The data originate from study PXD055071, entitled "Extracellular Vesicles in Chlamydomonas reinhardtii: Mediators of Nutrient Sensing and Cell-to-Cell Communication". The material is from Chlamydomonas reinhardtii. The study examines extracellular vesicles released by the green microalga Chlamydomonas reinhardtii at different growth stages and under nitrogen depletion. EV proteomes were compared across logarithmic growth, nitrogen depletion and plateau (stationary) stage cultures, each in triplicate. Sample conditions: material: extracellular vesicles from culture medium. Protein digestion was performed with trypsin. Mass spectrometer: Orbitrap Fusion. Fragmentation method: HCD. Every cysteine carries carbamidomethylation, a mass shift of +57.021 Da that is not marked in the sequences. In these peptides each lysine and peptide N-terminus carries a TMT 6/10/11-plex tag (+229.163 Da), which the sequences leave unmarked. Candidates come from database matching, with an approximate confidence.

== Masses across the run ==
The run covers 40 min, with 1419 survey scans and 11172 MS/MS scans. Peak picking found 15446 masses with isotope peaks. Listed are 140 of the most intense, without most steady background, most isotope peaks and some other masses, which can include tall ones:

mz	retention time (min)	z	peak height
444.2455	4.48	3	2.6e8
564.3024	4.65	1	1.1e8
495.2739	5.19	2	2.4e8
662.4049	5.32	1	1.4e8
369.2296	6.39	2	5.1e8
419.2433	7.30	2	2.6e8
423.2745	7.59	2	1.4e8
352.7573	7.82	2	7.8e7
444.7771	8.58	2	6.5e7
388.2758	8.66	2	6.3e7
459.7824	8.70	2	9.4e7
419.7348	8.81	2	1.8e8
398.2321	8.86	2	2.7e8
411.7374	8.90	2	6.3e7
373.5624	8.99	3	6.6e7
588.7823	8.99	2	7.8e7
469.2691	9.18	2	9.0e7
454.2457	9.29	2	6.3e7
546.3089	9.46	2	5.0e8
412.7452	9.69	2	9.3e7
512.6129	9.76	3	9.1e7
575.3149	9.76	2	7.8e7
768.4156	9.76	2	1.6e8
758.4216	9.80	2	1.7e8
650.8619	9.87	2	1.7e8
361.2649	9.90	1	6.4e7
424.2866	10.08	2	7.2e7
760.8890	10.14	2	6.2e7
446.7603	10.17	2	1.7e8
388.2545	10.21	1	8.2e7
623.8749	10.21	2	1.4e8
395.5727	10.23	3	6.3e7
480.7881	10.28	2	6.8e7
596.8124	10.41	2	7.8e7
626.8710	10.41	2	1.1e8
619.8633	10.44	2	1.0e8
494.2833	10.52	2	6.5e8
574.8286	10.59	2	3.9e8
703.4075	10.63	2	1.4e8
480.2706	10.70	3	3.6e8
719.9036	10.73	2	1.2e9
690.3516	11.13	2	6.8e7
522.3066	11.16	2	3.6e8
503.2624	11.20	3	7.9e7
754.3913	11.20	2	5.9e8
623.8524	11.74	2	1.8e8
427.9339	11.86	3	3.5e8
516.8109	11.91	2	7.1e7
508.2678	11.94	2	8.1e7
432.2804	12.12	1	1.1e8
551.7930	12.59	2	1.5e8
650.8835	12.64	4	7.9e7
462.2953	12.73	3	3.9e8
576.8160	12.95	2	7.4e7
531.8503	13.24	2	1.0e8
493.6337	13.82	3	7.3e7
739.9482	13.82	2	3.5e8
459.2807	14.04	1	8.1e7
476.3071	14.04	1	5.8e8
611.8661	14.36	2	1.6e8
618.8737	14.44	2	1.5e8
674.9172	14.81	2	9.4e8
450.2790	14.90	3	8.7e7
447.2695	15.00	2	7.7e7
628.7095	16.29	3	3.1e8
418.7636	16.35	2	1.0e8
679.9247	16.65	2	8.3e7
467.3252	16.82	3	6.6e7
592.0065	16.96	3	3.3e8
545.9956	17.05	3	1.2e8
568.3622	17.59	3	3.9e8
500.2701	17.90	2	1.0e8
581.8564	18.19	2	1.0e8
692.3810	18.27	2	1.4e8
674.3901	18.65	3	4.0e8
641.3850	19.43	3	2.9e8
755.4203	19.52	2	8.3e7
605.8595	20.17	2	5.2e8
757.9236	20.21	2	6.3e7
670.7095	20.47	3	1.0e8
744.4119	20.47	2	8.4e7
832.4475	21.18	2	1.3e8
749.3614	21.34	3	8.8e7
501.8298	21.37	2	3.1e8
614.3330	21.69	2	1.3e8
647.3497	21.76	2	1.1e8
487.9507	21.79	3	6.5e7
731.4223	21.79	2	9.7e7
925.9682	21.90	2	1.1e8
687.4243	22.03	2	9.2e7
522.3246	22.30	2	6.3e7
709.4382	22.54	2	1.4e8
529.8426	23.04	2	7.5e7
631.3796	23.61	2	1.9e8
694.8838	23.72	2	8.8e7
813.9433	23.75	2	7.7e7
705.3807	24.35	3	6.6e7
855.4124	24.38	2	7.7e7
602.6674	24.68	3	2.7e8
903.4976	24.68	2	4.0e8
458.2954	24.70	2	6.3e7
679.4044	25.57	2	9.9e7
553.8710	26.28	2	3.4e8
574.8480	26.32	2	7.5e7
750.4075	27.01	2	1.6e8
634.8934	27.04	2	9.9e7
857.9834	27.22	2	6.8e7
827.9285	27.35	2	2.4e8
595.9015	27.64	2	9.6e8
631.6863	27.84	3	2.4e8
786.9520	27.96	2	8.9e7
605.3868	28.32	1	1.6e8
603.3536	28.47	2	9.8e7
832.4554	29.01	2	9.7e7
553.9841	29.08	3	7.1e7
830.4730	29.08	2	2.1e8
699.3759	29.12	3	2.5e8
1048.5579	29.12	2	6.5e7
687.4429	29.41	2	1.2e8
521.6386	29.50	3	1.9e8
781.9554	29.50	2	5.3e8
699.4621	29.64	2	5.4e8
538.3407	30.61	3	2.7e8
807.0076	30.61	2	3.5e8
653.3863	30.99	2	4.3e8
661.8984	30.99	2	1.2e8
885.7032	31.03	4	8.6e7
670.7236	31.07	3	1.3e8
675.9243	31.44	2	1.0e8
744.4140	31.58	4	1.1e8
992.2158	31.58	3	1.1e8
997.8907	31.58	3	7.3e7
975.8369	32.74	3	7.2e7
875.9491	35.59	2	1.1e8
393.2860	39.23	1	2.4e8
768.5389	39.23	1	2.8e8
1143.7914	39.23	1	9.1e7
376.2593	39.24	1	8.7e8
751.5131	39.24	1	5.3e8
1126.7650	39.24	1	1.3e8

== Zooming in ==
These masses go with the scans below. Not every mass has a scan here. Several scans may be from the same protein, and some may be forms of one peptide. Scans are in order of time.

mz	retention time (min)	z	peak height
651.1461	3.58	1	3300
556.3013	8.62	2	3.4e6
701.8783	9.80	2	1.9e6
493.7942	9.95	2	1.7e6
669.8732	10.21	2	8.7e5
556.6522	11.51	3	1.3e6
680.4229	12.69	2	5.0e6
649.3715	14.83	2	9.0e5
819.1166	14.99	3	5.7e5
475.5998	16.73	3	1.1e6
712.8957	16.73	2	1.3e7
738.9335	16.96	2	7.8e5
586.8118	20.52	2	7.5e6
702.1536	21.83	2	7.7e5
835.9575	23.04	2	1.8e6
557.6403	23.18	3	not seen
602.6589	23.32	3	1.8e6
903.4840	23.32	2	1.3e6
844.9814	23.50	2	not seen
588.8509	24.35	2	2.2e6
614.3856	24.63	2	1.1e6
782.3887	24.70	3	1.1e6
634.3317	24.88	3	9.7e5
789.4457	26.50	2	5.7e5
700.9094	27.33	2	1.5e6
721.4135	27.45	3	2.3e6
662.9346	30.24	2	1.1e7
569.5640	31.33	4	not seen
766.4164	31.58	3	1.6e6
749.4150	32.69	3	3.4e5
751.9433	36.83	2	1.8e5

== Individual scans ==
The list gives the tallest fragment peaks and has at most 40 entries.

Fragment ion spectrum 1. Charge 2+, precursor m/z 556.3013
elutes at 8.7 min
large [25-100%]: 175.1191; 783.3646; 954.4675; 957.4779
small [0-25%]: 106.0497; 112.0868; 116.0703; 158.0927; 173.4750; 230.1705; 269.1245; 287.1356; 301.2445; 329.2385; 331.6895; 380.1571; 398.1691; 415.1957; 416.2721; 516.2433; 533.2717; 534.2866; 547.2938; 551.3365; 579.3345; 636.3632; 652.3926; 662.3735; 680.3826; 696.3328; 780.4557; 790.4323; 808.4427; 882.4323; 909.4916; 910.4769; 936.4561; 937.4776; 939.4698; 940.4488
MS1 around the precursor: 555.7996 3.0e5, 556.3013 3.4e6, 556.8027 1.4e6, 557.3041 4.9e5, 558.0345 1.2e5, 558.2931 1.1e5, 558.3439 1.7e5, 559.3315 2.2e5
Ions assigned: {"112.0868": "immonium R-NH3", "158.0927": "y1-NH3", "175.1191": "y1", "230.1705": "intact tag", "287.1356": "y2-NH3", "301.2445": "a1", "329.2385": "b1", "415.1957": "y3-NH3", "416.2721": "b2", "516.2433": "y4-NH3", "533.2717": "y4", "547.2938": "precursor-H2O++", "551.3365": "a3", "579.3345": "b3", "652.3926": "a4", "662.3735": "b4-H2O", "680.3826": "b4", "696.3328": "y5", "783.3646": "y6", "790.4323": "b5-H2O", "808.4427": "b5", "909.4916": "a6", "937.4776": "b6"}
Best hit: VSYTQER
ID confidence: near certain
From: R-SNARE protein, VAMP71-family (CHLRE_06g278172v5, A0A2K3DP36)

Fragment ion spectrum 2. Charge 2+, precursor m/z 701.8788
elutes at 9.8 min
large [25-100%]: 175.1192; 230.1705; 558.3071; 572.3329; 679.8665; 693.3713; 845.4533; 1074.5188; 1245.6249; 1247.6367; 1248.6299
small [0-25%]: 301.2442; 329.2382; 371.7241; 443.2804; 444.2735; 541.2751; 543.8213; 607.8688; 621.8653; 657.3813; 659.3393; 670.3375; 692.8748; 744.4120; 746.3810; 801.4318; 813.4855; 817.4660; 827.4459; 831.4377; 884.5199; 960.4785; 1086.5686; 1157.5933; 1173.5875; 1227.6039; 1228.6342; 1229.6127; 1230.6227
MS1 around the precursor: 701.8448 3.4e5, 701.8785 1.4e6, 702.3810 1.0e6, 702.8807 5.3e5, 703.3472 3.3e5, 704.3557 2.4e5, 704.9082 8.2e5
Ions assigned: {"175.1192": "y1", "230.1705": "intact tag", "301.2442": "a1", "329.2382": "b1", "443.2804": "b2", "541.2751": "b3-NH3", "558.3071": "b3", "657.3813": "b4", "659.3393": "y7", "692.8748": "precursor-H2O++", "693.3713": "precursor-NH3++", "744.4120": "b5", "746.3810": "y8", "817.4660": "a6", "827.4459": "b6-H2O", "845.4533": "b6", "960.4785": "y10", "1074.5188": "y11", "1086.5686": "b9", "1157.5933": "b10", "1228.6342": "b11"}
Best hit: VNDVSTPGSAAR
ID confidence: near certain
From: Uncharacterized protein (CHLRE_11g477850v5, A0A2K3D8G2)

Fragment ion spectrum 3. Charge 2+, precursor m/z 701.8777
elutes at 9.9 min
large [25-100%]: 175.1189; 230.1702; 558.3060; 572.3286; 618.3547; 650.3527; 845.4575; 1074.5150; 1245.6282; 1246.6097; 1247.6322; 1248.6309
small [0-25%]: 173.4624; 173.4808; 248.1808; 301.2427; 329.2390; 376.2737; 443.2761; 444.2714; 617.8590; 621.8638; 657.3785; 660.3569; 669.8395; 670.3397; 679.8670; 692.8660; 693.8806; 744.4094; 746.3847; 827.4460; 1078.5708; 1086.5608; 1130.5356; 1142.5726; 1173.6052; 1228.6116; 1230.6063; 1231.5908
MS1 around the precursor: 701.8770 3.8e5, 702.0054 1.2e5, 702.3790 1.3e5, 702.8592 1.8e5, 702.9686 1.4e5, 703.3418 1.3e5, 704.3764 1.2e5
Same precursor as scan 2 and at about the same time. Shared peaks include scan 2's b3, b4, b5, b6, b9, y1, y8 and y11.
Ions assigned: {"175.1189": "y1", "230.1702": "intact tag", "301.2427": "a1", "329.2390": "b1", "443.2761": "b2", "558.3060": "b3", "657.3785": "b4", "692.8660": "precursor-H2O++", "744.4094": "b5", "746.3847": "y8", "827.4460": "b6-H2O", "845.4575": "b6", "1074.5150": "y11", "1086.5608": "b9"}
Best hit: VNDVSTPGSAAR
ID confidence: near certain
From: Uncharacterized protein (CHLRE_11g477850v5, A0A2K3D8G2)

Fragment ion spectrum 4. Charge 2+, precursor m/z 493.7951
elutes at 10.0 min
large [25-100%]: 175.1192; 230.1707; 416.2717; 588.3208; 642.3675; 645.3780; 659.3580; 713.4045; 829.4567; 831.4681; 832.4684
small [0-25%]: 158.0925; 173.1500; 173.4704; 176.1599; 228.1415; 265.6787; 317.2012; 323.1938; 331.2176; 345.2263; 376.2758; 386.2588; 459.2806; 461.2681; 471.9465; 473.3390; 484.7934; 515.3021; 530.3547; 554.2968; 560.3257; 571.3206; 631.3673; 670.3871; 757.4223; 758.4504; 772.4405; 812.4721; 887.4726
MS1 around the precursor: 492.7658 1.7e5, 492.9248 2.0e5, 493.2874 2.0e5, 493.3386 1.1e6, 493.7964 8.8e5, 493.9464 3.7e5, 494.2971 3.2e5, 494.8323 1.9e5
Ions assigned: {"158.0925": "y1-NH3", "175.1192": "y1", "230.1707": "intact tag", "317.2012": "b1", "345.2263": "y3", "416.2717": "b2", "484.7934": "precursor-H2O++", "554.2968": "y5-NH3", "571.3206": "y5", "642.3675": "b4", "670.3871": "y6", "713.4045": "b5", "812.4721": "b6"}
Best hit: SVPEAVR
ID confidence: near certain
From: Acyl-coenzyme A oxidase (CHLRE_11g467350v5, A0A2K3D821)

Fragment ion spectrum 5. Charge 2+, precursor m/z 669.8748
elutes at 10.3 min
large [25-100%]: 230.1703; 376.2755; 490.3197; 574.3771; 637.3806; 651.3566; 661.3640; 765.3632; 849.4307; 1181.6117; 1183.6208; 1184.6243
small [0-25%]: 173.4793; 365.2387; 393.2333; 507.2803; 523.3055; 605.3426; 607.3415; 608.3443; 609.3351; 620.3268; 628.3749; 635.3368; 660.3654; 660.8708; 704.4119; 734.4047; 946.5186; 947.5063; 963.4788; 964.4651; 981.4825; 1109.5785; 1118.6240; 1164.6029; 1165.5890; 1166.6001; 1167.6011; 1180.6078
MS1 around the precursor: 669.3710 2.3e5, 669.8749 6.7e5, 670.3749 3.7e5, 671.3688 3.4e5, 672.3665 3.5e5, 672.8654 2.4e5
Ions assigned: {"230.1703": "intact tag", "365.2387": "a1", "376.2755": "y1", "393.2333": "b1", "490.3197": "y2", "507.2803": "b2", "605.3426": "y3", "607.3415": "a3", "635.3368": "b3", "660.8708": "precursor-H2O++", "661.3640": "precursor-NH3++", "704.4119": "y4", "734.4047": "b4", "849.4307": "b5", "946.5186": "y6", "963.4788": "b6"}
Best hit: YNQVDNK
ID confidence: near certain
From: Acyl-coenzyme A oxidase (CHLRE_11g467350v5, A0A2K3D821)

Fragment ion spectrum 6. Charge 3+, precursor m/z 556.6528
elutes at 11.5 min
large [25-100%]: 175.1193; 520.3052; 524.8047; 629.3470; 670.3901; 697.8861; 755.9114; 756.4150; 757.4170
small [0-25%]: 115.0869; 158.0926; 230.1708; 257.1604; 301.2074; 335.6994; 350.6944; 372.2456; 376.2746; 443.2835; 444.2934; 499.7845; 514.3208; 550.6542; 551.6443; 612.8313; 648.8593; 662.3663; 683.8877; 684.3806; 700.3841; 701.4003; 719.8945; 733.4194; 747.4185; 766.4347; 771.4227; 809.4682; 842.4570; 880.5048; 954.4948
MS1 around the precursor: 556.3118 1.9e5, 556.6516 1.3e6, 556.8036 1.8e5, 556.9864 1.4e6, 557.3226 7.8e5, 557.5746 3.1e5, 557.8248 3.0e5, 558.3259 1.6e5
Ions assigned: {"158.0926": "y1-NH3", "175.1193": "y1", "230.1708": "intact tag", "257.1604": "y2-NH3", "301.2074": "b1", "335.6994": "y6++", "372.2456": "b2", "443.2835": "b3", "444.2934": "y4", "499.7845": "b9++", "514.3208": "b4", "520.3052": "y10++", "550.6542": "precursor-H2O+++", "612.8313": "b11++", "629.3470": "b5", "648.8593": "y13++", "662.3663": "b12++", "670.3901": "y6", "684.3806": "y14++", "697.8861": "b13++", "700.3841": "b6", "747.4185": "b14++", "771.4227": "b7", "809.4682": "y7-NH3", "842.4570": "b8", "880.5048": "y8-NH3"}
Best hit: AAAADAAARPEVAVR
ID confidence: near certain
From: microtubule-severing ATPase (CHLRE_16g650151v5, A0A2K3CST1)

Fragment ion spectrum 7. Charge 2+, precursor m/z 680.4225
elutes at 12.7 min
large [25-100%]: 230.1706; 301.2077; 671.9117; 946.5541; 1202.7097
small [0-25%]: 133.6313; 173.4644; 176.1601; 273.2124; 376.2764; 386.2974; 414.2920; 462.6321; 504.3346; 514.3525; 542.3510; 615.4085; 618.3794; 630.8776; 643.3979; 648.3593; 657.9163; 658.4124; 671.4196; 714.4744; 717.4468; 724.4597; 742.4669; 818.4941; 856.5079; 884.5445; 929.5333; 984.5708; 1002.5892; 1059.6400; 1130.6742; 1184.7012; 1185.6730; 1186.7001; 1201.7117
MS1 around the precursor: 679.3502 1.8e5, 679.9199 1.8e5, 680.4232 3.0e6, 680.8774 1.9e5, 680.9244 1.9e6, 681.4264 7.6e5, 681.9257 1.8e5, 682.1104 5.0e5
Ions assigned: {"230.1706": "intact tag", "273.2124": "a1", "301.2077": "b1", "376.2764": "y1", "386.2974": "a2", "414.2920": "b2", "504.3346": "y2", "514.3525": "a3", "542.3510": "b3", "618.3794": "y3", "643.3979": "b4", "671.4196": "precursor-H2O++", "671.9117": "precursor-NH3++", "714.4744": "a5", "717.4468": "y4", "724.4597": "b5-H2O", "742.4669": "b5", "818.4941": "y5", "856.5079": "b6", "929.5333": "y6-NH3", "946.5541": "y6", "984.5708": "b7", "1059.6400": "y7"}
Best hit: AIQTVNQK
ID confidence: near certain
From: Polyadenylate-binding protein (CHLRE_01g039300v5, A0A2K3E7A5)

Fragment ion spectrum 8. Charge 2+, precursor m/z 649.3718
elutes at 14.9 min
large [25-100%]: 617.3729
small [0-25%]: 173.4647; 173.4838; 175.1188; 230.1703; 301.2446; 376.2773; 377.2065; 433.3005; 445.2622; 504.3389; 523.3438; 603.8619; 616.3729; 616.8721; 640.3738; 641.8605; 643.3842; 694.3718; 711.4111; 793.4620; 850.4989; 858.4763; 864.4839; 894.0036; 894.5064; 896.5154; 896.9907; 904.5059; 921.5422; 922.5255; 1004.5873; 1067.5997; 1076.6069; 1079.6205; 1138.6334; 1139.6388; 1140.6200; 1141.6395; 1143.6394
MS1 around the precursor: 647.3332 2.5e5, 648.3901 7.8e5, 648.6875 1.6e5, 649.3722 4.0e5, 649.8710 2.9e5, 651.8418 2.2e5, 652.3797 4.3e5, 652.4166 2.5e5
Ions assigned: {"230.1703": "intact tag", "376.2773": "y1", "377.2065": "b1", "523.3438": "y2", "617.3729": "precursor-CH4SO++", "640.3738": "precursor-H2O++", "850.4989": "y7", "904.5059": "y8-NH3", "921.5422": "y8"}
Best hit: M(ox)AGGGGVFK
ID confidence: very likely
From: Peptidase S8/S53 domain-containing protein (CHLRE_09g406700v5, A0A2K3DFC3)

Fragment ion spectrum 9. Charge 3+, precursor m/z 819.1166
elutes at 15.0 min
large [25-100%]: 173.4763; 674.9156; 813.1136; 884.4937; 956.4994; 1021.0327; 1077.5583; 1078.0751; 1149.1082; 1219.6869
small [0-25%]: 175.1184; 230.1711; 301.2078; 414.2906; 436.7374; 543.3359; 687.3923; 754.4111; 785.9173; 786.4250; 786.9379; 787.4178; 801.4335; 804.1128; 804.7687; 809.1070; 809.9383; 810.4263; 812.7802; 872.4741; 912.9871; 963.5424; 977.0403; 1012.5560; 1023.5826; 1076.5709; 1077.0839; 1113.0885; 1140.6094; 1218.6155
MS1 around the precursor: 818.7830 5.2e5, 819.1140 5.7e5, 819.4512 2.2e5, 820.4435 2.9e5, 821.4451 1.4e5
Ions assigned: {"175.1184": "y1", "230.1711": "intact tag", "301.2078": "b1", "414.2906": "b2", "543.3359": "b3", "687.3923": "b5", "785.9173": "b14++", "786.4250": "b14++ isotope", "801.4335": "b6", "812.7802": "precursor-H2O+++", "813.1136": "precursor-NH3+++", "872.4741": "b7", "884.4937": "y8", "912.9871": "y18++", "956.4994": "y19++", "977.0403": "b18++", "1012.5560": "b19++", "1021.0327": "y20++", "1023.5826": "y9-NH3", "1076.5709": "b20++", "1077.5583": "y21++", "1140.6094": "b21++", "1218.6155": "b11", "1219.6869": "y11-NH3"}
Best hit: ALESGNASTSAPVRPVSVAQQR with an M+1 precursor
ID confidence: near certain
From: microtubule-severing ATPase (CHLRE_16g650151v5, A0A2K3CST1)

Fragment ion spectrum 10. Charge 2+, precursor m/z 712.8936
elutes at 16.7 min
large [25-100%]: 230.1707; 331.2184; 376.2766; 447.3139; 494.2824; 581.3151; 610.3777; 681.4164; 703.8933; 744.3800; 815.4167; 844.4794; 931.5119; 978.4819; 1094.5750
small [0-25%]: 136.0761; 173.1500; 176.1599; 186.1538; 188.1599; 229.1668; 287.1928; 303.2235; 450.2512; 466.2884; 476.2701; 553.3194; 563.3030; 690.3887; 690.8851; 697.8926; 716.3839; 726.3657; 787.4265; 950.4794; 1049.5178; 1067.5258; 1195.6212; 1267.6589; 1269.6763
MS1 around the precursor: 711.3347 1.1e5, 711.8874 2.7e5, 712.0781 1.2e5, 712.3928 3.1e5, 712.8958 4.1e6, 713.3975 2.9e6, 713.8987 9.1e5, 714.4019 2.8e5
Ions assigned: {"136.0761": "immonium Y", "230.1707": "intact tag", "303.2235": "a1", "331.2184": "b1", "376.2766": "y1", "447.3139": "y2", "466.2884": "a2", "476.2701": "b2-H2O", "494.2824": "b2", "553.3194": "a3", "563.3030": "b3-H2O", "581.3151": "b3", "610.3777": "y3", "681.4164": "y4", "703.8933": "precursor-H2O++", "716.3839": "a4", "726.3657": "b4-H2O", "744.3800": "b4", "787.4265": "a5", "815.4167": "b5", "844.4794": "y5", "931.5119": "y6", "950.4794": "a6", "978.4819": "b6", "1049.5178": "b7", "1094.5750": "y7"}
Best hit: TYSYAYAK
ID confidence: near certain
From: Fungal lipase-type domain-containing protein (CHLRE_09g399400v5, A0A2K3DCY5)

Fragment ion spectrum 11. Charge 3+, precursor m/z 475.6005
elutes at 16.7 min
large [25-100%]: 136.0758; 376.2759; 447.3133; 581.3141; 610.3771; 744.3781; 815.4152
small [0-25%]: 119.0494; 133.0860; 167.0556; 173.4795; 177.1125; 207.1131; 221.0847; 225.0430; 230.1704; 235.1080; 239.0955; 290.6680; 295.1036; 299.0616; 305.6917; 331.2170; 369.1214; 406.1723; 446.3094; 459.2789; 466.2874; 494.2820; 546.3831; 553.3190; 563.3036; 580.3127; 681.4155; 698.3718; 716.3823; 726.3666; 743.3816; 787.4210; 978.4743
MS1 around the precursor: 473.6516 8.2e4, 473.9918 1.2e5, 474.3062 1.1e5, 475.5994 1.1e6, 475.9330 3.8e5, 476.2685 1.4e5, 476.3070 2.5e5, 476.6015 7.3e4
Same neutral mass as scan 10, at another charge and at about the same time. Recurring here: scan 10's b3, b4, b5, b6, y1, y2, y3 and y4.
Ions assigned: {"136.0758": "immonium Y", "207.1131": "YA-CO internal", "230.1704": "intact tag", "235.1080": "YA internal", "305.6917": "y3++", "331.2170": "b1", "376.2759": "y1", "447.3133": "y2", "466.2874": "a2", "494.2820": "b2", "553.3190": "a3", "563.3036": "b3-H2O", "581.3141": "b3", "610.3771": "y3", "681.4155": "y4", "716.3823": "a4", "726.3666": "b4-H2O", "744.3781": "b4", "787.4210": "a5", "815.4152": "b5", "978.4743": "b6"}
Best hit: TYSYAYAK
ID confidence: near certain
From: Fungal lipase-type domain-containing protein (CHLRE_09g399400v5, A0A2K3DCY5)

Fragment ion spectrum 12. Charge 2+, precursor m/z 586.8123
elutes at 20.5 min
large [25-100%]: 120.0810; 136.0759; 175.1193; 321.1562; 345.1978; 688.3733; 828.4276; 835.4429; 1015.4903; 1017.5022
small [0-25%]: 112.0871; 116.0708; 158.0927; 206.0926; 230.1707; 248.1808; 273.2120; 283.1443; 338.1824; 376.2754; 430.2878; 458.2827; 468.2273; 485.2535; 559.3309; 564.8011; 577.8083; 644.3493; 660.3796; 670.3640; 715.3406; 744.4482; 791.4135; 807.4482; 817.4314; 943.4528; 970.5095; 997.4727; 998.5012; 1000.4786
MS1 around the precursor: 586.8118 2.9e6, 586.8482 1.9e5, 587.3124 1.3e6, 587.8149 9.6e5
Ions assigned: {"112.0871": "immonium R-NH3", "120.0810": "immonium F", "136.0759": "immonium Y", "158.0927": "y1-NH3", "175.1193": "y1", "230.1707": "intact tag", "321.1562": "y2-NH3", "338.1824": "y2", "345.1978": "b1", "430.2878": "a2", "458.2827": "b2", "468.2273": "y3-NH3", "485.2535": "y3", "559.3309": "a3", "577.8083": "precursor-H2O++", "660.3796": "a4", "670.3640": "b4-H2O", "688.3733": "b4", "715.3406": "y5", "807.4482": "a5", "817.4314": "b5-H2O", "828.4276": "y6", "835.4429": "b5", "970.5095": "a6", "998.5012": "b6"}
Best hit: DLETFYR
ID confidence: near certain
From: Intraflagellar transport protein 22 (FAP9, A8HME3)

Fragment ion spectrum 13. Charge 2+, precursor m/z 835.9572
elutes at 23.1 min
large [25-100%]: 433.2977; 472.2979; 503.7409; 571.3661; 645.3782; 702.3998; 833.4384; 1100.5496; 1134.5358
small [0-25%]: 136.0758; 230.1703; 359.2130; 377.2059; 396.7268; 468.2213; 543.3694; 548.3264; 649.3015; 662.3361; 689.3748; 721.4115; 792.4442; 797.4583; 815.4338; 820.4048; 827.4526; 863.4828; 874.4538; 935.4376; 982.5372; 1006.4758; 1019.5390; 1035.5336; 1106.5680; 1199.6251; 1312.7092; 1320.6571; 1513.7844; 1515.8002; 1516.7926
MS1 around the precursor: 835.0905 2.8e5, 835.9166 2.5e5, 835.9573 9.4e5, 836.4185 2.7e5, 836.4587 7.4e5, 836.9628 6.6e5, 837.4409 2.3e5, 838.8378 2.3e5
Ions assigned: {"230.1703": "intact tag", "359.2130": "b1", "472.2979": "b2", "543.3694": "a3", "571.3661": "b3", "689.3748": "y6", "797.4583": "b5", "827.4526": "precursor-NH3++", "874.4538": "y8", "982.5372": "b7", "1100.5496": "y10", "1199.6251": "y11", "1312.7092": "y12"}
Best hit: ELVPEGQPGNVFR
ID confidence: very likely
From: alpha-mannosidase (CHLRE_10g437950v5, A0A2K3DAA6)

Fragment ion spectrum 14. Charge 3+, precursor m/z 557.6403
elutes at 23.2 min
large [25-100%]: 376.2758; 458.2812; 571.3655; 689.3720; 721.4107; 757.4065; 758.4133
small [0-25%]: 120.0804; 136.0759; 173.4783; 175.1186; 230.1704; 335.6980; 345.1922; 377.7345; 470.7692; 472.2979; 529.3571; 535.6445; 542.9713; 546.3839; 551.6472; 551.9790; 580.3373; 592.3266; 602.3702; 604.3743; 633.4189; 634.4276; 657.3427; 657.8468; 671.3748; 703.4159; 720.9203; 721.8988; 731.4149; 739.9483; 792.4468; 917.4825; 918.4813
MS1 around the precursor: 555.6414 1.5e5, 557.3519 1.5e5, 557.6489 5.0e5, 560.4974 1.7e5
Same neutral mass as scan 13, at another charge and at about the same time. The peaks in common include that scan's b2, b3 and y6.
Ions assigned: {"120.0804": "immonium F", "175.1186": "y1", "230.1704": "intact tag", "345.1922": "y6++", "472.2979": "b2", "551.6472": "precursor-H2O+++", "551.9790": "precursor-H2O+++ isotope", "571.3655": "b3", "592.3266": "y5", "689.3720": "y6"}
Best hit: ELVPEGQPGNVFR
ID confidence: very likely
From: alpha-mannosidase (CHLRE_10g437950v5, A0A2K3DAA6)

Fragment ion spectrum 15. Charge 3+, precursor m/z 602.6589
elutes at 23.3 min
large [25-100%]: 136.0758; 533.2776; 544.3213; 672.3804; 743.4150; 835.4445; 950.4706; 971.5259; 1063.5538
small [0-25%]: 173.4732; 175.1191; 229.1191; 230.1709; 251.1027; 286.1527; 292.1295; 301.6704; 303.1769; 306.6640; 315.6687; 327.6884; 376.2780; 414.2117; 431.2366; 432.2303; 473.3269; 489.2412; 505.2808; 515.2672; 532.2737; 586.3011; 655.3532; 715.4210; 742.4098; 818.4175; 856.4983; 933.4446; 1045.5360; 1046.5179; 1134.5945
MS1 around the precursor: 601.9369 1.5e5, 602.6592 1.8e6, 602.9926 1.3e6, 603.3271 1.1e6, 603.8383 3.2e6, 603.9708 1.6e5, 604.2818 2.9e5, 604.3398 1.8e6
Ions assigned: {"136.0758": "immonium Y", "175.1191": "y1", "229.1191": "LD internal", "230.1709": "intact tag", "286.1527": "y2-NH3", "292.1295": "YQ internal", "303.1769": "y2", "431.2366": "y3", "432.2303": "b2", "505.2808": "a3", "515.2672": "b3-H2O", "533.2776": "b3", "544.3213": "y4", "655.3532": "y5-NH3", "672.3804": "y5", "715.4210": "a5", "743.4150": "b5", "818.4175": "y6-NH3", "835.4445": "y6", "856.4983": "b6", "933.4446": "y7-NH3", "950.4706": "y7", "971.5259": "b7", "1045.5360": "y8-H2O", "1063.5538": "y8", "1134.5945": "b8"}
Best hit: SDTPILDYQLQQR
ID confidence: near certain
From: Acyl-coenzyme A oxidase (CHLRE_11g467350v5, A0A2K3D821)

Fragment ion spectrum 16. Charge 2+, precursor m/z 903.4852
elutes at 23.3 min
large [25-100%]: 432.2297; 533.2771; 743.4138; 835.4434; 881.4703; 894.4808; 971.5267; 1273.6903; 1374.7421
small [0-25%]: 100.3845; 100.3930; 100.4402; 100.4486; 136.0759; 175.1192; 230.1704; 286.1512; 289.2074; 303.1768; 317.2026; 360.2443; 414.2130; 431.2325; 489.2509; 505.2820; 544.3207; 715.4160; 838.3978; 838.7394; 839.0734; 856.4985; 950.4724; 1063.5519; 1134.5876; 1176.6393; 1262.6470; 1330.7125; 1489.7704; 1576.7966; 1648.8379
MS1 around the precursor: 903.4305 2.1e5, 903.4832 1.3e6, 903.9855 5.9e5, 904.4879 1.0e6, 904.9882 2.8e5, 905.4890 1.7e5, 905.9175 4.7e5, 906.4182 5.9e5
The same neutral mass as scan 15, at another charge and at about the same time. The peaks in common include that scan's b8, y1, y2, y3, y4, y6, y7 and y8.
Ions assigned: {"136.0759": "immonium Y", "175.1192": "y1", "230.1704": "intact tag", "286.1512": "y2-NH3", "289.2074": "a1", "303.1768": "y2", "317.2026": "b1", "431.2325": "y3", "432.2297": "b2", "505.2820": "a3", "533.2771": "b3", "544.3207": "y4", "715.4160": "a5", "743.4138": "b5", "835.4434": "y6", "856.4985": "b6", "894.4808": "precursor-H2O++", "950.4724": "y7", "971.5267": "b7", "1063.5519": "y8", "1134.5876": "b8", "1176.6393": "y9", "1262.6470": "b9", "1273.6903": "y10", "1374.7421": "y11", "1489.7704": "y12"}
Best hit: SDTPILDYQLQQR
ID confidence: near certain
From: Acyl-coenzyme A oxidase (CHLRE_11g467350v5, A0A2K3D821)

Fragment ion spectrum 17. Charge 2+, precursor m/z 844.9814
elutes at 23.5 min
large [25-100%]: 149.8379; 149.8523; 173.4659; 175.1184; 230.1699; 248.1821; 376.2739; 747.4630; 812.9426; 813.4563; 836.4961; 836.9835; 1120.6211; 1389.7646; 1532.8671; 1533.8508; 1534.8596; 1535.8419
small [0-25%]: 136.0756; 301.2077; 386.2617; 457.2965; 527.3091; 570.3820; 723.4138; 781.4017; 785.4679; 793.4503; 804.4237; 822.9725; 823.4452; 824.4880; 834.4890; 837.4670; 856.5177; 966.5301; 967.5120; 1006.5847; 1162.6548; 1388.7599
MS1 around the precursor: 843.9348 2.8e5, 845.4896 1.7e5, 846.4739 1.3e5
Ions assigned: {"175.1184": "y1", "230.1699": "intact tag", "301.2077": "b1", "527.3091": "b3", "723.4138": "b5", "966.5301": "y10", "1162.6548": "y12", "1388.7599": "y14", "1389.7646": "y14 isotope"}
Best hit: APEPVPLPGADVAAR
ID confidence: toss-up
From: EF-hand domain-containing protein (CHLRE_12g501403v5, A0A2K3D395), if the peptide is right

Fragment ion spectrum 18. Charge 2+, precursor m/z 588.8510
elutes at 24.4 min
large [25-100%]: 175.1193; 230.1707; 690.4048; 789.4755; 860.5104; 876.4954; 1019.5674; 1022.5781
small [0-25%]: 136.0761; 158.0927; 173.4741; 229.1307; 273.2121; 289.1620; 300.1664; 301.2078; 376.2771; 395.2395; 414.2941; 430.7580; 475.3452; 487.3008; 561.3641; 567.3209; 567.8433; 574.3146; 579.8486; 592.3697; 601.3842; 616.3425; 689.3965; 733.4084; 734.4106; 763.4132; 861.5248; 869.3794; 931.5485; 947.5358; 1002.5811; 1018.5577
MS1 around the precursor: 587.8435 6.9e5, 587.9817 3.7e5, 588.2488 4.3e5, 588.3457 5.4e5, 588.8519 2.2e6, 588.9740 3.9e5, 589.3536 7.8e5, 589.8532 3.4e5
Ions assigned: {"158.0927": "y1-NH3", "175.1193": "y1", "229.1307": "y2-NH3", "230.1707": "intact tag", "273.2121": "a1", "300.1664": "y3-NH3", "301.2078": "b1", "414.2941": "b2", "487.3008": "y5", "561.3641": "b3", "579.8486": "precursor-H2O++", "616.3425": "y6", "690.4048": "b4", "763.4132": "y7", "789.4755": "b5", "860.5104": "b6", "876.4954": "y8", "931.5485": "b7", "1002.5811": "b8"}
Best hit: ALFEVAAAR
ID confidence: near certain
From: microtubule-severing ATPase (CHLRE_16g650151v5, A0A2K3CST1)

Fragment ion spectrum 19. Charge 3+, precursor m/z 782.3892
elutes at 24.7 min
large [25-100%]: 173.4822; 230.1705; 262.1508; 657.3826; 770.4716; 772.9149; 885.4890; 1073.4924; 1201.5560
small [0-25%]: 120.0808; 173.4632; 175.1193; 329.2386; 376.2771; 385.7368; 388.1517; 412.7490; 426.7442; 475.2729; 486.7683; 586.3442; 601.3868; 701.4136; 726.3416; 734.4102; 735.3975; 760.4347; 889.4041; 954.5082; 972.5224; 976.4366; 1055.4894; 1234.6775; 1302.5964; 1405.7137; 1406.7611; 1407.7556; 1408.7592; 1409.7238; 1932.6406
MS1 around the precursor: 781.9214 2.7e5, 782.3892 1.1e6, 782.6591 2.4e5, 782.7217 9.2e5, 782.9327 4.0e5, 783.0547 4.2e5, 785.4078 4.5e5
Ions assigned: {"120.0808": "immonium F", "175.1193": "y1", "230.1705": "intact tag", "262.1508": "y2", "329.2386": "b1", "586.3442": "b3", "657.3826": "b4", "726.3416": "y6", "770.4716": "b5", "885.4890": "b6", "889.4041": "y7", "954.5082": "b7-H2O", "972.5224": "b7", "976.4366": "y8", "1055.4894": "y9-H2O", "1073.4924": "y9", "1201.5560": "y11", "1302.5964": "y12"}
Best hit: VQEALDSATGAPSYTFTDSR
ID confidence: near certain
From: Peptidase S8/S53 domain-containing protein (CHLRE_09g406700v5, A0A2K3DFC3)

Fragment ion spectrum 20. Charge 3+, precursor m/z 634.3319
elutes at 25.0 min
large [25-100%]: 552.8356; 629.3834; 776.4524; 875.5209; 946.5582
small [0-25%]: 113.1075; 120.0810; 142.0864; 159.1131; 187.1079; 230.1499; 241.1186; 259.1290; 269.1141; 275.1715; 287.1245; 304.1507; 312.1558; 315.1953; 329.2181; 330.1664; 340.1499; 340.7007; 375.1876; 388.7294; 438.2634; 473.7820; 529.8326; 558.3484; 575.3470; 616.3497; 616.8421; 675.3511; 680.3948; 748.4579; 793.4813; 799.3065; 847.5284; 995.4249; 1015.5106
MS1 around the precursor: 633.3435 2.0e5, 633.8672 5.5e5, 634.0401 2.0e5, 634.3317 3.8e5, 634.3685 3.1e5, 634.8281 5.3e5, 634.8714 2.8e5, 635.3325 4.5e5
Ions assigned: {"340.7007": "b4++", "680.3948": "b4", "793.4813": "b5", "799.3065": "y6", "995.4249": "y8"}
Best hit: HVVDLIPVYDN(deam)CAR
ID confidence: long shot
From: Fungal lipase-type domain-containing protein (CHLRE_09g399400v5, A0A2K3DCY5), if the peptide is right

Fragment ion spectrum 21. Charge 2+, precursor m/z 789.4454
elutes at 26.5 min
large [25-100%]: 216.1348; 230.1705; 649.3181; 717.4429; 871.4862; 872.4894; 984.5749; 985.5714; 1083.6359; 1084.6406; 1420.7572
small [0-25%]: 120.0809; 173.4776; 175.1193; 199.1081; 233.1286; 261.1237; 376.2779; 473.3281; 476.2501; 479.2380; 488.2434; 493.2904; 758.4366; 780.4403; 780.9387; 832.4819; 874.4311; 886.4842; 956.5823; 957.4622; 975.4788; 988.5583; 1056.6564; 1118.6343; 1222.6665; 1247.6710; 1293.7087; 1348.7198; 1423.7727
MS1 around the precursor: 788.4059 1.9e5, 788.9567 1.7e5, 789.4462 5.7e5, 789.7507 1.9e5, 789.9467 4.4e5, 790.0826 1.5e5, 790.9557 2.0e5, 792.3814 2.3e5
Ions assigned: {"120.0809": "immonium F", "175.1193": "y1", "230.1705": "intact tag", "780.4403": "precursor-H2O++", "780.9387": "precursor-NH3++", "886.4842": "b6", "1118.6343": "y10", "1247.6710": "y11"}
Best hit: TEGLQQVSLAFR
ID confidence: very likely
From: R-SNARE protein, VAMP71-family (CHLRE_06g278172v5, A0A2K3DP36)

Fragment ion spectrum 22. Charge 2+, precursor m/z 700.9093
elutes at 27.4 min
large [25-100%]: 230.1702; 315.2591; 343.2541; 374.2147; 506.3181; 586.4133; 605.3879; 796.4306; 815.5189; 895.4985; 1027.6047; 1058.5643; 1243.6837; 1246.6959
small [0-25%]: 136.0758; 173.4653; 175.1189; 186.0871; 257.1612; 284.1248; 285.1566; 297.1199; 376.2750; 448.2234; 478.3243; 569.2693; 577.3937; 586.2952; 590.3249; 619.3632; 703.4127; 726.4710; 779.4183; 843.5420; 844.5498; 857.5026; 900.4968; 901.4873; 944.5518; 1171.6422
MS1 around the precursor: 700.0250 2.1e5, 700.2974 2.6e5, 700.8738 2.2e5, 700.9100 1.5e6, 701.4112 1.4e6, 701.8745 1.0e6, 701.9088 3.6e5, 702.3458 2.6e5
Ions assigned: {"136.0758": "immonium Y", "175.1189": "y1", "230.1702": "intact tag", "284.1248": "PDA internal", "315.2591": "a1", "343.2541": "b1", "374.2147": "y4", "478.3243": "a2", "506.3181": "b2", "569.2693": "y6-NH3", "577.3937": "a3", "586.2952": "y6", "605.3879": "b3", "796.4306": "y8", "815.5189": "b5", "895.4985": "y9", "1027.6047": "b7", "1058.5643": "y10"}
Best hit: IYVPLPDAAGR
ID confidence: near certain
From: microtubule-severing ATPase (CHLRE_16g650151v5, A0A2K3CST1)

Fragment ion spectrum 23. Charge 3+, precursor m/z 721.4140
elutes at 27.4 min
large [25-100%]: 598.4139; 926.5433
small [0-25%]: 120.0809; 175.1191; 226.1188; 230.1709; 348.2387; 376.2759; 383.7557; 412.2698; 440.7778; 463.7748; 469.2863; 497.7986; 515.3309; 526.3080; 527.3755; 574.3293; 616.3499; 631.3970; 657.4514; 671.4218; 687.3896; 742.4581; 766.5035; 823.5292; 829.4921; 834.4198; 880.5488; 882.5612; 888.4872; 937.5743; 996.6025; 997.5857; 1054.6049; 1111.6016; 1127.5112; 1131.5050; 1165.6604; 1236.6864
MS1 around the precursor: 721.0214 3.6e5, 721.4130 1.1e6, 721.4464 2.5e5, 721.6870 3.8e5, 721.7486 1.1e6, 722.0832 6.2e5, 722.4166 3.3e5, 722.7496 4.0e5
Ions assigned: {"175.1191": "y1", "226.1188": "PAG internal", "230.1709": "intact tag", "463.7748": "y10++", "515.3309": "y5", "527.3755": "b3", "598.4139": "b4", "671.4218": "y7", "742.4581": "y8", "766.5035": "b6", "823.5292": "b7", "829.4921": "y9", "880.5488": "b8", "926.5433": "y10", "937.5743": "b9", "997.5857": "y11", "1054.6049": "y12", "1165.6604": "b13", "1236.6864": "b14"}
Best hit: LLAAPAGGGGGGGAPSAGVAGVLR
ID confidence: near certain
From: Acyl-coenzyme A oxidase (CHLRE_11g467350v5, A0A2K3D821)

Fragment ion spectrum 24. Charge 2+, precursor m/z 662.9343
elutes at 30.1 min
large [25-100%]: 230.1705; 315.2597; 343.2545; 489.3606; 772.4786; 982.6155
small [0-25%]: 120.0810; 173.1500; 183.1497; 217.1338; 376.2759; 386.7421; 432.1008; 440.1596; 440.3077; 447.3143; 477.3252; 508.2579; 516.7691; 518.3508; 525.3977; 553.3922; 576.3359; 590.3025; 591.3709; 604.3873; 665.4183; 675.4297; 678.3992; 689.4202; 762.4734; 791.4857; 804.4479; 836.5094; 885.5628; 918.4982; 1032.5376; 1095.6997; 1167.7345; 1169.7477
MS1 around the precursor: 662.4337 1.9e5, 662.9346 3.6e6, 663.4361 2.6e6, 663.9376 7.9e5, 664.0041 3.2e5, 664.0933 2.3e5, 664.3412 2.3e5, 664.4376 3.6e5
Ions assigned: {"230.1705": "intact tag", "315.2597": "a1", "343.2545": "b1", "376.2759": "y1", "386.7421": "y5++", "440.3077": "b2", "489.3606": "y2", "525.3977": "a3", "553.3922": "b3", "604.3873": "y3", "675.4297": "y4", "772.4786": "y5", "836.5094": "b6", "885.5628": "y6", "982.6155": "y7"}
Best hit: LPLPADLK
ID confidence: near certain
From: Fungal lipase-type domain-containing protein (CHLRE_09g399400v5, A0A2K3DCY5)

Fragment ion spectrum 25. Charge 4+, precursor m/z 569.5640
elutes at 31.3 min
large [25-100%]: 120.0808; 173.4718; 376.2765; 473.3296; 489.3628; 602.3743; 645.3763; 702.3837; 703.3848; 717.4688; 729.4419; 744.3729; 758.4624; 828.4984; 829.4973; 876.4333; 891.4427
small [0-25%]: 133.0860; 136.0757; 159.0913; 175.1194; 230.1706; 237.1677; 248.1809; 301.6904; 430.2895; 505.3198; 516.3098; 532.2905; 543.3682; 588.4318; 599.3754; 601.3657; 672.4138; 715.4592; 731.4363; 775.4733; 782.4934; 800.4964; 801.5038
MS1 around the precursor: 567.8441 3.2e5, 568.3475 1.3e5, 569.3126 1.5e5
Ions assigned: {"159.0913": "immonium W", "230.1706": "intact tag", "301.6904": "y3++", "376.2765": "y1", "505.3198": "y2", "532.2905": "b4", "602.3743": "y3", "645.3763": "b5", "715.4592": "y4", "758.4624": "b6", "801.5038": "a7", "829.4973": "b7"}
Best hit: SSAGLLAWGAGAGCALPEK with an M+1 precursor
ID confidence: very likely
From: Uncharacterized protein (CHLRE_01g001400v5, A8JD49)

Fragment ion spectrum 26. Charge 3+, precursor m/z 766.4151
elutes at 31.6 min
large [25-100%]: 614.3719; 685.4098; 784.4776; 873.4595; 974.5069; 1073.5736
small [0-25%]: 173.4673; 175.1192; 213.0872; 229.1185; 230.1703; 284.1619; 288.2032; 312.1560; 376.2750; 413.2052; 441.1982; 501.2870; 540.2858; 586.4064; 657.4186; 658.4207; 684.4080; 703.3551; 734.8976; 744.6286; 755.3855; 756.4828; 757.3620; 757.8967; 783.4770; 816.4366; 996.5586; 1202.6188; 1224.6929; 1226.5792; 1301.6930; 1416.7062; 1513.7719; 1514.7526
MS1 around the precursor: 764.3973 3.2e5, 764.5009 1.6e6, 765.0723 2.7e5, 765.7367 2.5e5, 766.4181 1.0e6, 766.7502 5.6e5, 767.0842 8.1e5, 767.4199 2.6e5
Ions assigned: {"175.1192": "y1", "213.0872": "PD internal", "229.1185": "VE internal", "230.1703": "intact tag", "288.2032": "y2", "312.1560": "VPD internal", "441.1982": "PDVE internal", "501.2870": "b3", "540.2858": "y4", "614.3719": "b4", "657.4186": "a5", "685.4098": "b5", "703.3551": "y5", "756.4828": "a6", "784.4776": "b6", "816.4366": "y6", "873.4595": "y7", "974.5069": "y8", "996.5586": "b8", "1073.5736": "y9", "1202.6188": "y10", "1301.6930": "y11", "1416.7062": "y12", "1513.7719": "y13"}
Best hit: AAELAVPDVEVTGLYHDLR
ID confidence: near certain
From: alpha-mannosidase (CHLRE_10g437950v5, A0A2K3DAA6)

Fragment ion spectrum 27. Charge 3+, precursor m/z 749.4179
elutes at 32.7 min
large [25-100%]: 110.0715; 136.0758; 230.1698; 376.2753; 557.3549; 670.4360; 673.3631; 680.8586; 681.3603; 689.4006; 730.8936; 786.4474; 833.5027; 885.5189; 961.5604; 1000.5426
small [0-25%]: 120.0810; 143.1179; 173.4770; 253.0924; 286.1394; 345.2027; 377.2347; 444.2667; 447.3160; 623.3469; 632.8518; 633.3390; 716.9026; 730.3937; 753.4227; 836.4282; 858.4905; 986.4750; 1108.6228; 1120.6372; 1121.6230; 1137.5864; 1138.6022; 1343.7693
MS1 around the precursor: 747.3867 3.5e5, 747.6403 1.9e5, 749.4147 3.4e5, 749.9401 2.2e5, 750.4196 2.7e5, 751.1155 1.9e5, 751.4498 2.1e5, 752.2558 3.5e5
Ions assigned: {"110.0715": "immonium H", "120.0810": "immonium F", "136.0758": "immonium Y", "230.1698": "intact tag", "253.0924": "HD internal", "345.2027": "b1", "444.2667": "b2", "557.3549": "b3", "623.3469": "b8++", "670.4360": "b4", "673.3631": "y7", "680.8586": "b9++", "681.3603": "b9++ isotope", "730.3937": "b10++", "730.8936": "b10++ isotope", "786.4474": "y8", "833.5027": "b5", "836.4282": "y15-NH3++", "885.5189": "y9", "961.5604": "b6", "1000.5426": "y10", "1108.6228": "b7"}
Best hit: DVLLYQFHDVLPGSSIGR with an M+1 precursor
ID confidence: very likely
From: alpha-mannosidase (CHLRE_10g437950v5, A0A2K3DAA6)

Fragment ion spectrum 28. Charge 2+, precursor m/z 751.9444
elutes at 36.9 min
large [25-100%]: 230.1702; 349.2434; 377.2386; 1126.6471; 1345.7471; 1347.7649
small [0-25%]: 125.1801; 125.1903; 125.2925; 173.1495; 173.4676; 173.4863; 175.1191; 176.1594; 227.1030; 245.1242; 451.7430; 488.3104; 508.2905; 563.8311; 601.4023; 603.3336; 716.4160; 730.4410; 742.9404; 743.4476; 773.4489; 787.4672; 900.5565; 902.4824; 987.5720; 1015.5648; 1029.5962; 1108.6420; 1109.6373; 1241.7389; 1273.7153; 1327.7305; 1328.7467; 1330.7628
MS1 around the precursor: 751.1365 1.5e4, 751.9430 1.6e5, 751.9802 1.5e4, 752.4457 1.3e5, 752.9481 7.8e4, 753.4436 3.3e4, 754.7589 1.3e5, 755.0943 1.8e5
Ions assigned: {"175.1191": "y1", "227.1030": "PE internal", "230.1702": "intact tag", "245.1242": "y2-NH3", "349.2434": "a1", "377.2386": "b1", "563.8311": "y10++", "601.4023": "y5", "603.3336": "b3", "716.4160": "b4", "730.4410": "y6", "742.9404": "precursor-H2O++", "743.4476": "precursor-H2O++ isotope", "773.4489": "b5", "787.4672": "y7", "900.5565": "y8", "902.4824": "b6", "987.5720": "a7", "1015.5648": "b7", "1029.5962": "y9", "1108.6420": "y10-H2O", "1109.6373": "y10-H2O isotope", "1126.6471": "y10", "1241.7389": "b9"}
Best hit: FPELGELLLSR
ID confidence: near certain
From: MI domain-containing protein (CHLRE_06g259800v5, A0A2K3DML4)

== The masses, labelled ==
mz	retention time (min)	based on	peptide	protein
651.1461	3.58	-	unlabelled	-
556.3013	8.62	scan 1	VSYTQER	R-SNARE protein, VAMP71-family (A0A2K3DP36)
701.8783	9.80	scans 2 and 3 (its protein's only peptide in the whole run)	VNDVSTPGSAAR	Uncharacterized protein (A0A2K3D8G2) (rests on one peptide)
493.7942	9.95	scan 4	SVPEAVR	Acyl-coenzyme A oxidase (A0A2K3D821)
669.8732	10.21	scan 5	YNQVDNK	Acyl-coenzyme A oxidase (A0A2K3D821)
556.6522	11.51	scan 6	AAAADAAARPEVAVR	microtubule-severing ATPase (A0A2K3CST1)
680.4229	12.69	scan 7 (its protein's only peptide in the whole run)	AIQTVNQK	Polyadenylate-binding protein (A0A2K3E7A5) (rests on one peptide)
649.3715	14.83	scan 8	M(ox)AGGGGVFK	Peptidase S8/S53 domain-containing protein (A0A2K3DFC3)
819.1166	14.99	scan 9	ALESGNASTSAPVRPVSVAQQR with an M+1 precursor	microtubule-severing ATPase (A0A2K3CST1)
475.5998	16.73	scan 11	TYSYAYAK	Fungal lipase-type domain-containing protein (A0A2K3DCY5)
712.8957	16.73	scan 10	TYSYAYAK	Fungal lipase-type domain-containing protein (A0A2K3DCY5)
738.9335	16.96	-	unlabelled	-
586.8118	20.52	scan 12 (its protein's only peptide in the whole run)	DLETFYR	FAP9 (rests on one peptide)
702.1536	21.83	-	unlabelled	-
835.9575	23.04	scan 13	ELVPEGQPGNVFR	alpha-mannosidase (A0A2K3DAA6)
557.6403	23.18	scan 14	ELVPEGQPGNVFR	alpha-mannosidase (A0A2K3DAA6)
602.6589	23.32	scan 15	SDTPILDYQLQQR	Acyl-coenzyme A oxidase (A0A2K3D821)
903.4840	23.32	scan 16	SDTPILDYQLQQR	Acyl-coenzyme A oxidase (A0A2K3D821)
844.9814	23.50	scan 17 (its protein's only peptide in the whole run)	APEPVPLPGADVAAR (uncertain)	EF-hand domain-containing protein (A0A2K3D395), if the peptide is right (rests on one peptide)
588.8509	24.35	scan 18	ALFEVAAAR	microtubule-severing ATPase (A0A2K3CST1)
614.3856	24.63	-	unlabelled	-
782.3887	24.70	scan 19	VQEALDSATGAPSYTFTDSR	Peptidase S8/S53 domain-containing protein (A0A2K3DFC3)
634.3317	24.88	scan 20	HVVDLIPVYDN(deam)CAR (only a guess)	Fungal lipase-type domain-containing protein (A0A2K3DCY5), if the peptide is right
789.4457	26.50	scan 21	TEGLQQVSLAFR	R-SNARE protein, VAMP71-family (A0A2K3DP36)
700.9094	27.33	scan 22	IYVPLPDAAGR	microtubule-severing ATPase (A0A2K3CST1)
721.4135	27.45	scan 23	LLAAPAGGGGGGGAPSAGVAGVLR	Acyl-coenzyme A oxidase (A0A2K3D821)
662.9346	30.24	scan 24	LPLPADLK	Fungal lipase-type domain-containing protein (A0A2K3DCY5)
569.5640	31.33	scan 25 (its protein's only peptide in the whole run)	SSAGLLAWGAGAGCALPEK with an M+1 precursor	Uncharacterized protein (A8JD49) (rests on one peptide)
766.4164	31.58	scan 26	AAELAVPDVEVTGLYHDLR	alpha-mannosidase (A0A2K3DAA6)
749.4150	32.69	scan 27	DVLLYQFHDVLPGSSIGR with an M+1 precursor	alpha-mannosidase (A0A2K3DAA6)
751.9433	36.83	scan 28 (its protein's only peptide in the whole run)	FPELGELLLSR	MI domain-containing protein (A0A2K3DML4) (rests on one peptide)

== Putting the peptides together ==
- Scans 1 and 21: 2 peptides of R-SNARE protein, VAMP71-family (CHLRE_06g278172v5, A0A2K3DP36). These scans cover residues 47-53 and 164-175 of its 219 residues.
- Scans 4, 5, 15, 16 and 23: 4 peptides of Acyl-coenzyme A oxidase (CHLRE_11g467350v5, A0A2K3D821). These scans cover residues 337-349, 573-596, 627-633 and 669-675 of its 683 residues.
- Scans 6, 9, 18 and 22: 4 peptides of microtubule-severing ATPase (CHLRE_16g650151v5, A0A2K3CST1). These scans cover residues 53-67, 117-138, 333-341 and 413-423 of its 524 residues.
- Scans 8 and 19: 2 peptides of Peptidase S8/S53 domain-containing protein (CHLRE_09g406700v5, A0A2K3DFC3). These scans cover residues 1275-1303 of its 1890 residues.
- Scans 10, 11 and 24: 2 peptides of Fungal lipase-type domain-containing protein (CHLRE_09g399400v5, A0A2K3DCY5). These scans cover residues 859-866 and 1187-1194 of its 1195 residues. Scan 20 may belong here too.
- Scans 13, 14, 26 and 27: 3 peptides of alpha-mannosidase (CHLRE_10g437950v5, A0A2K3DAA6). These scans cover residues 203-221, 603-620 and 904-916 of its 1368 residues.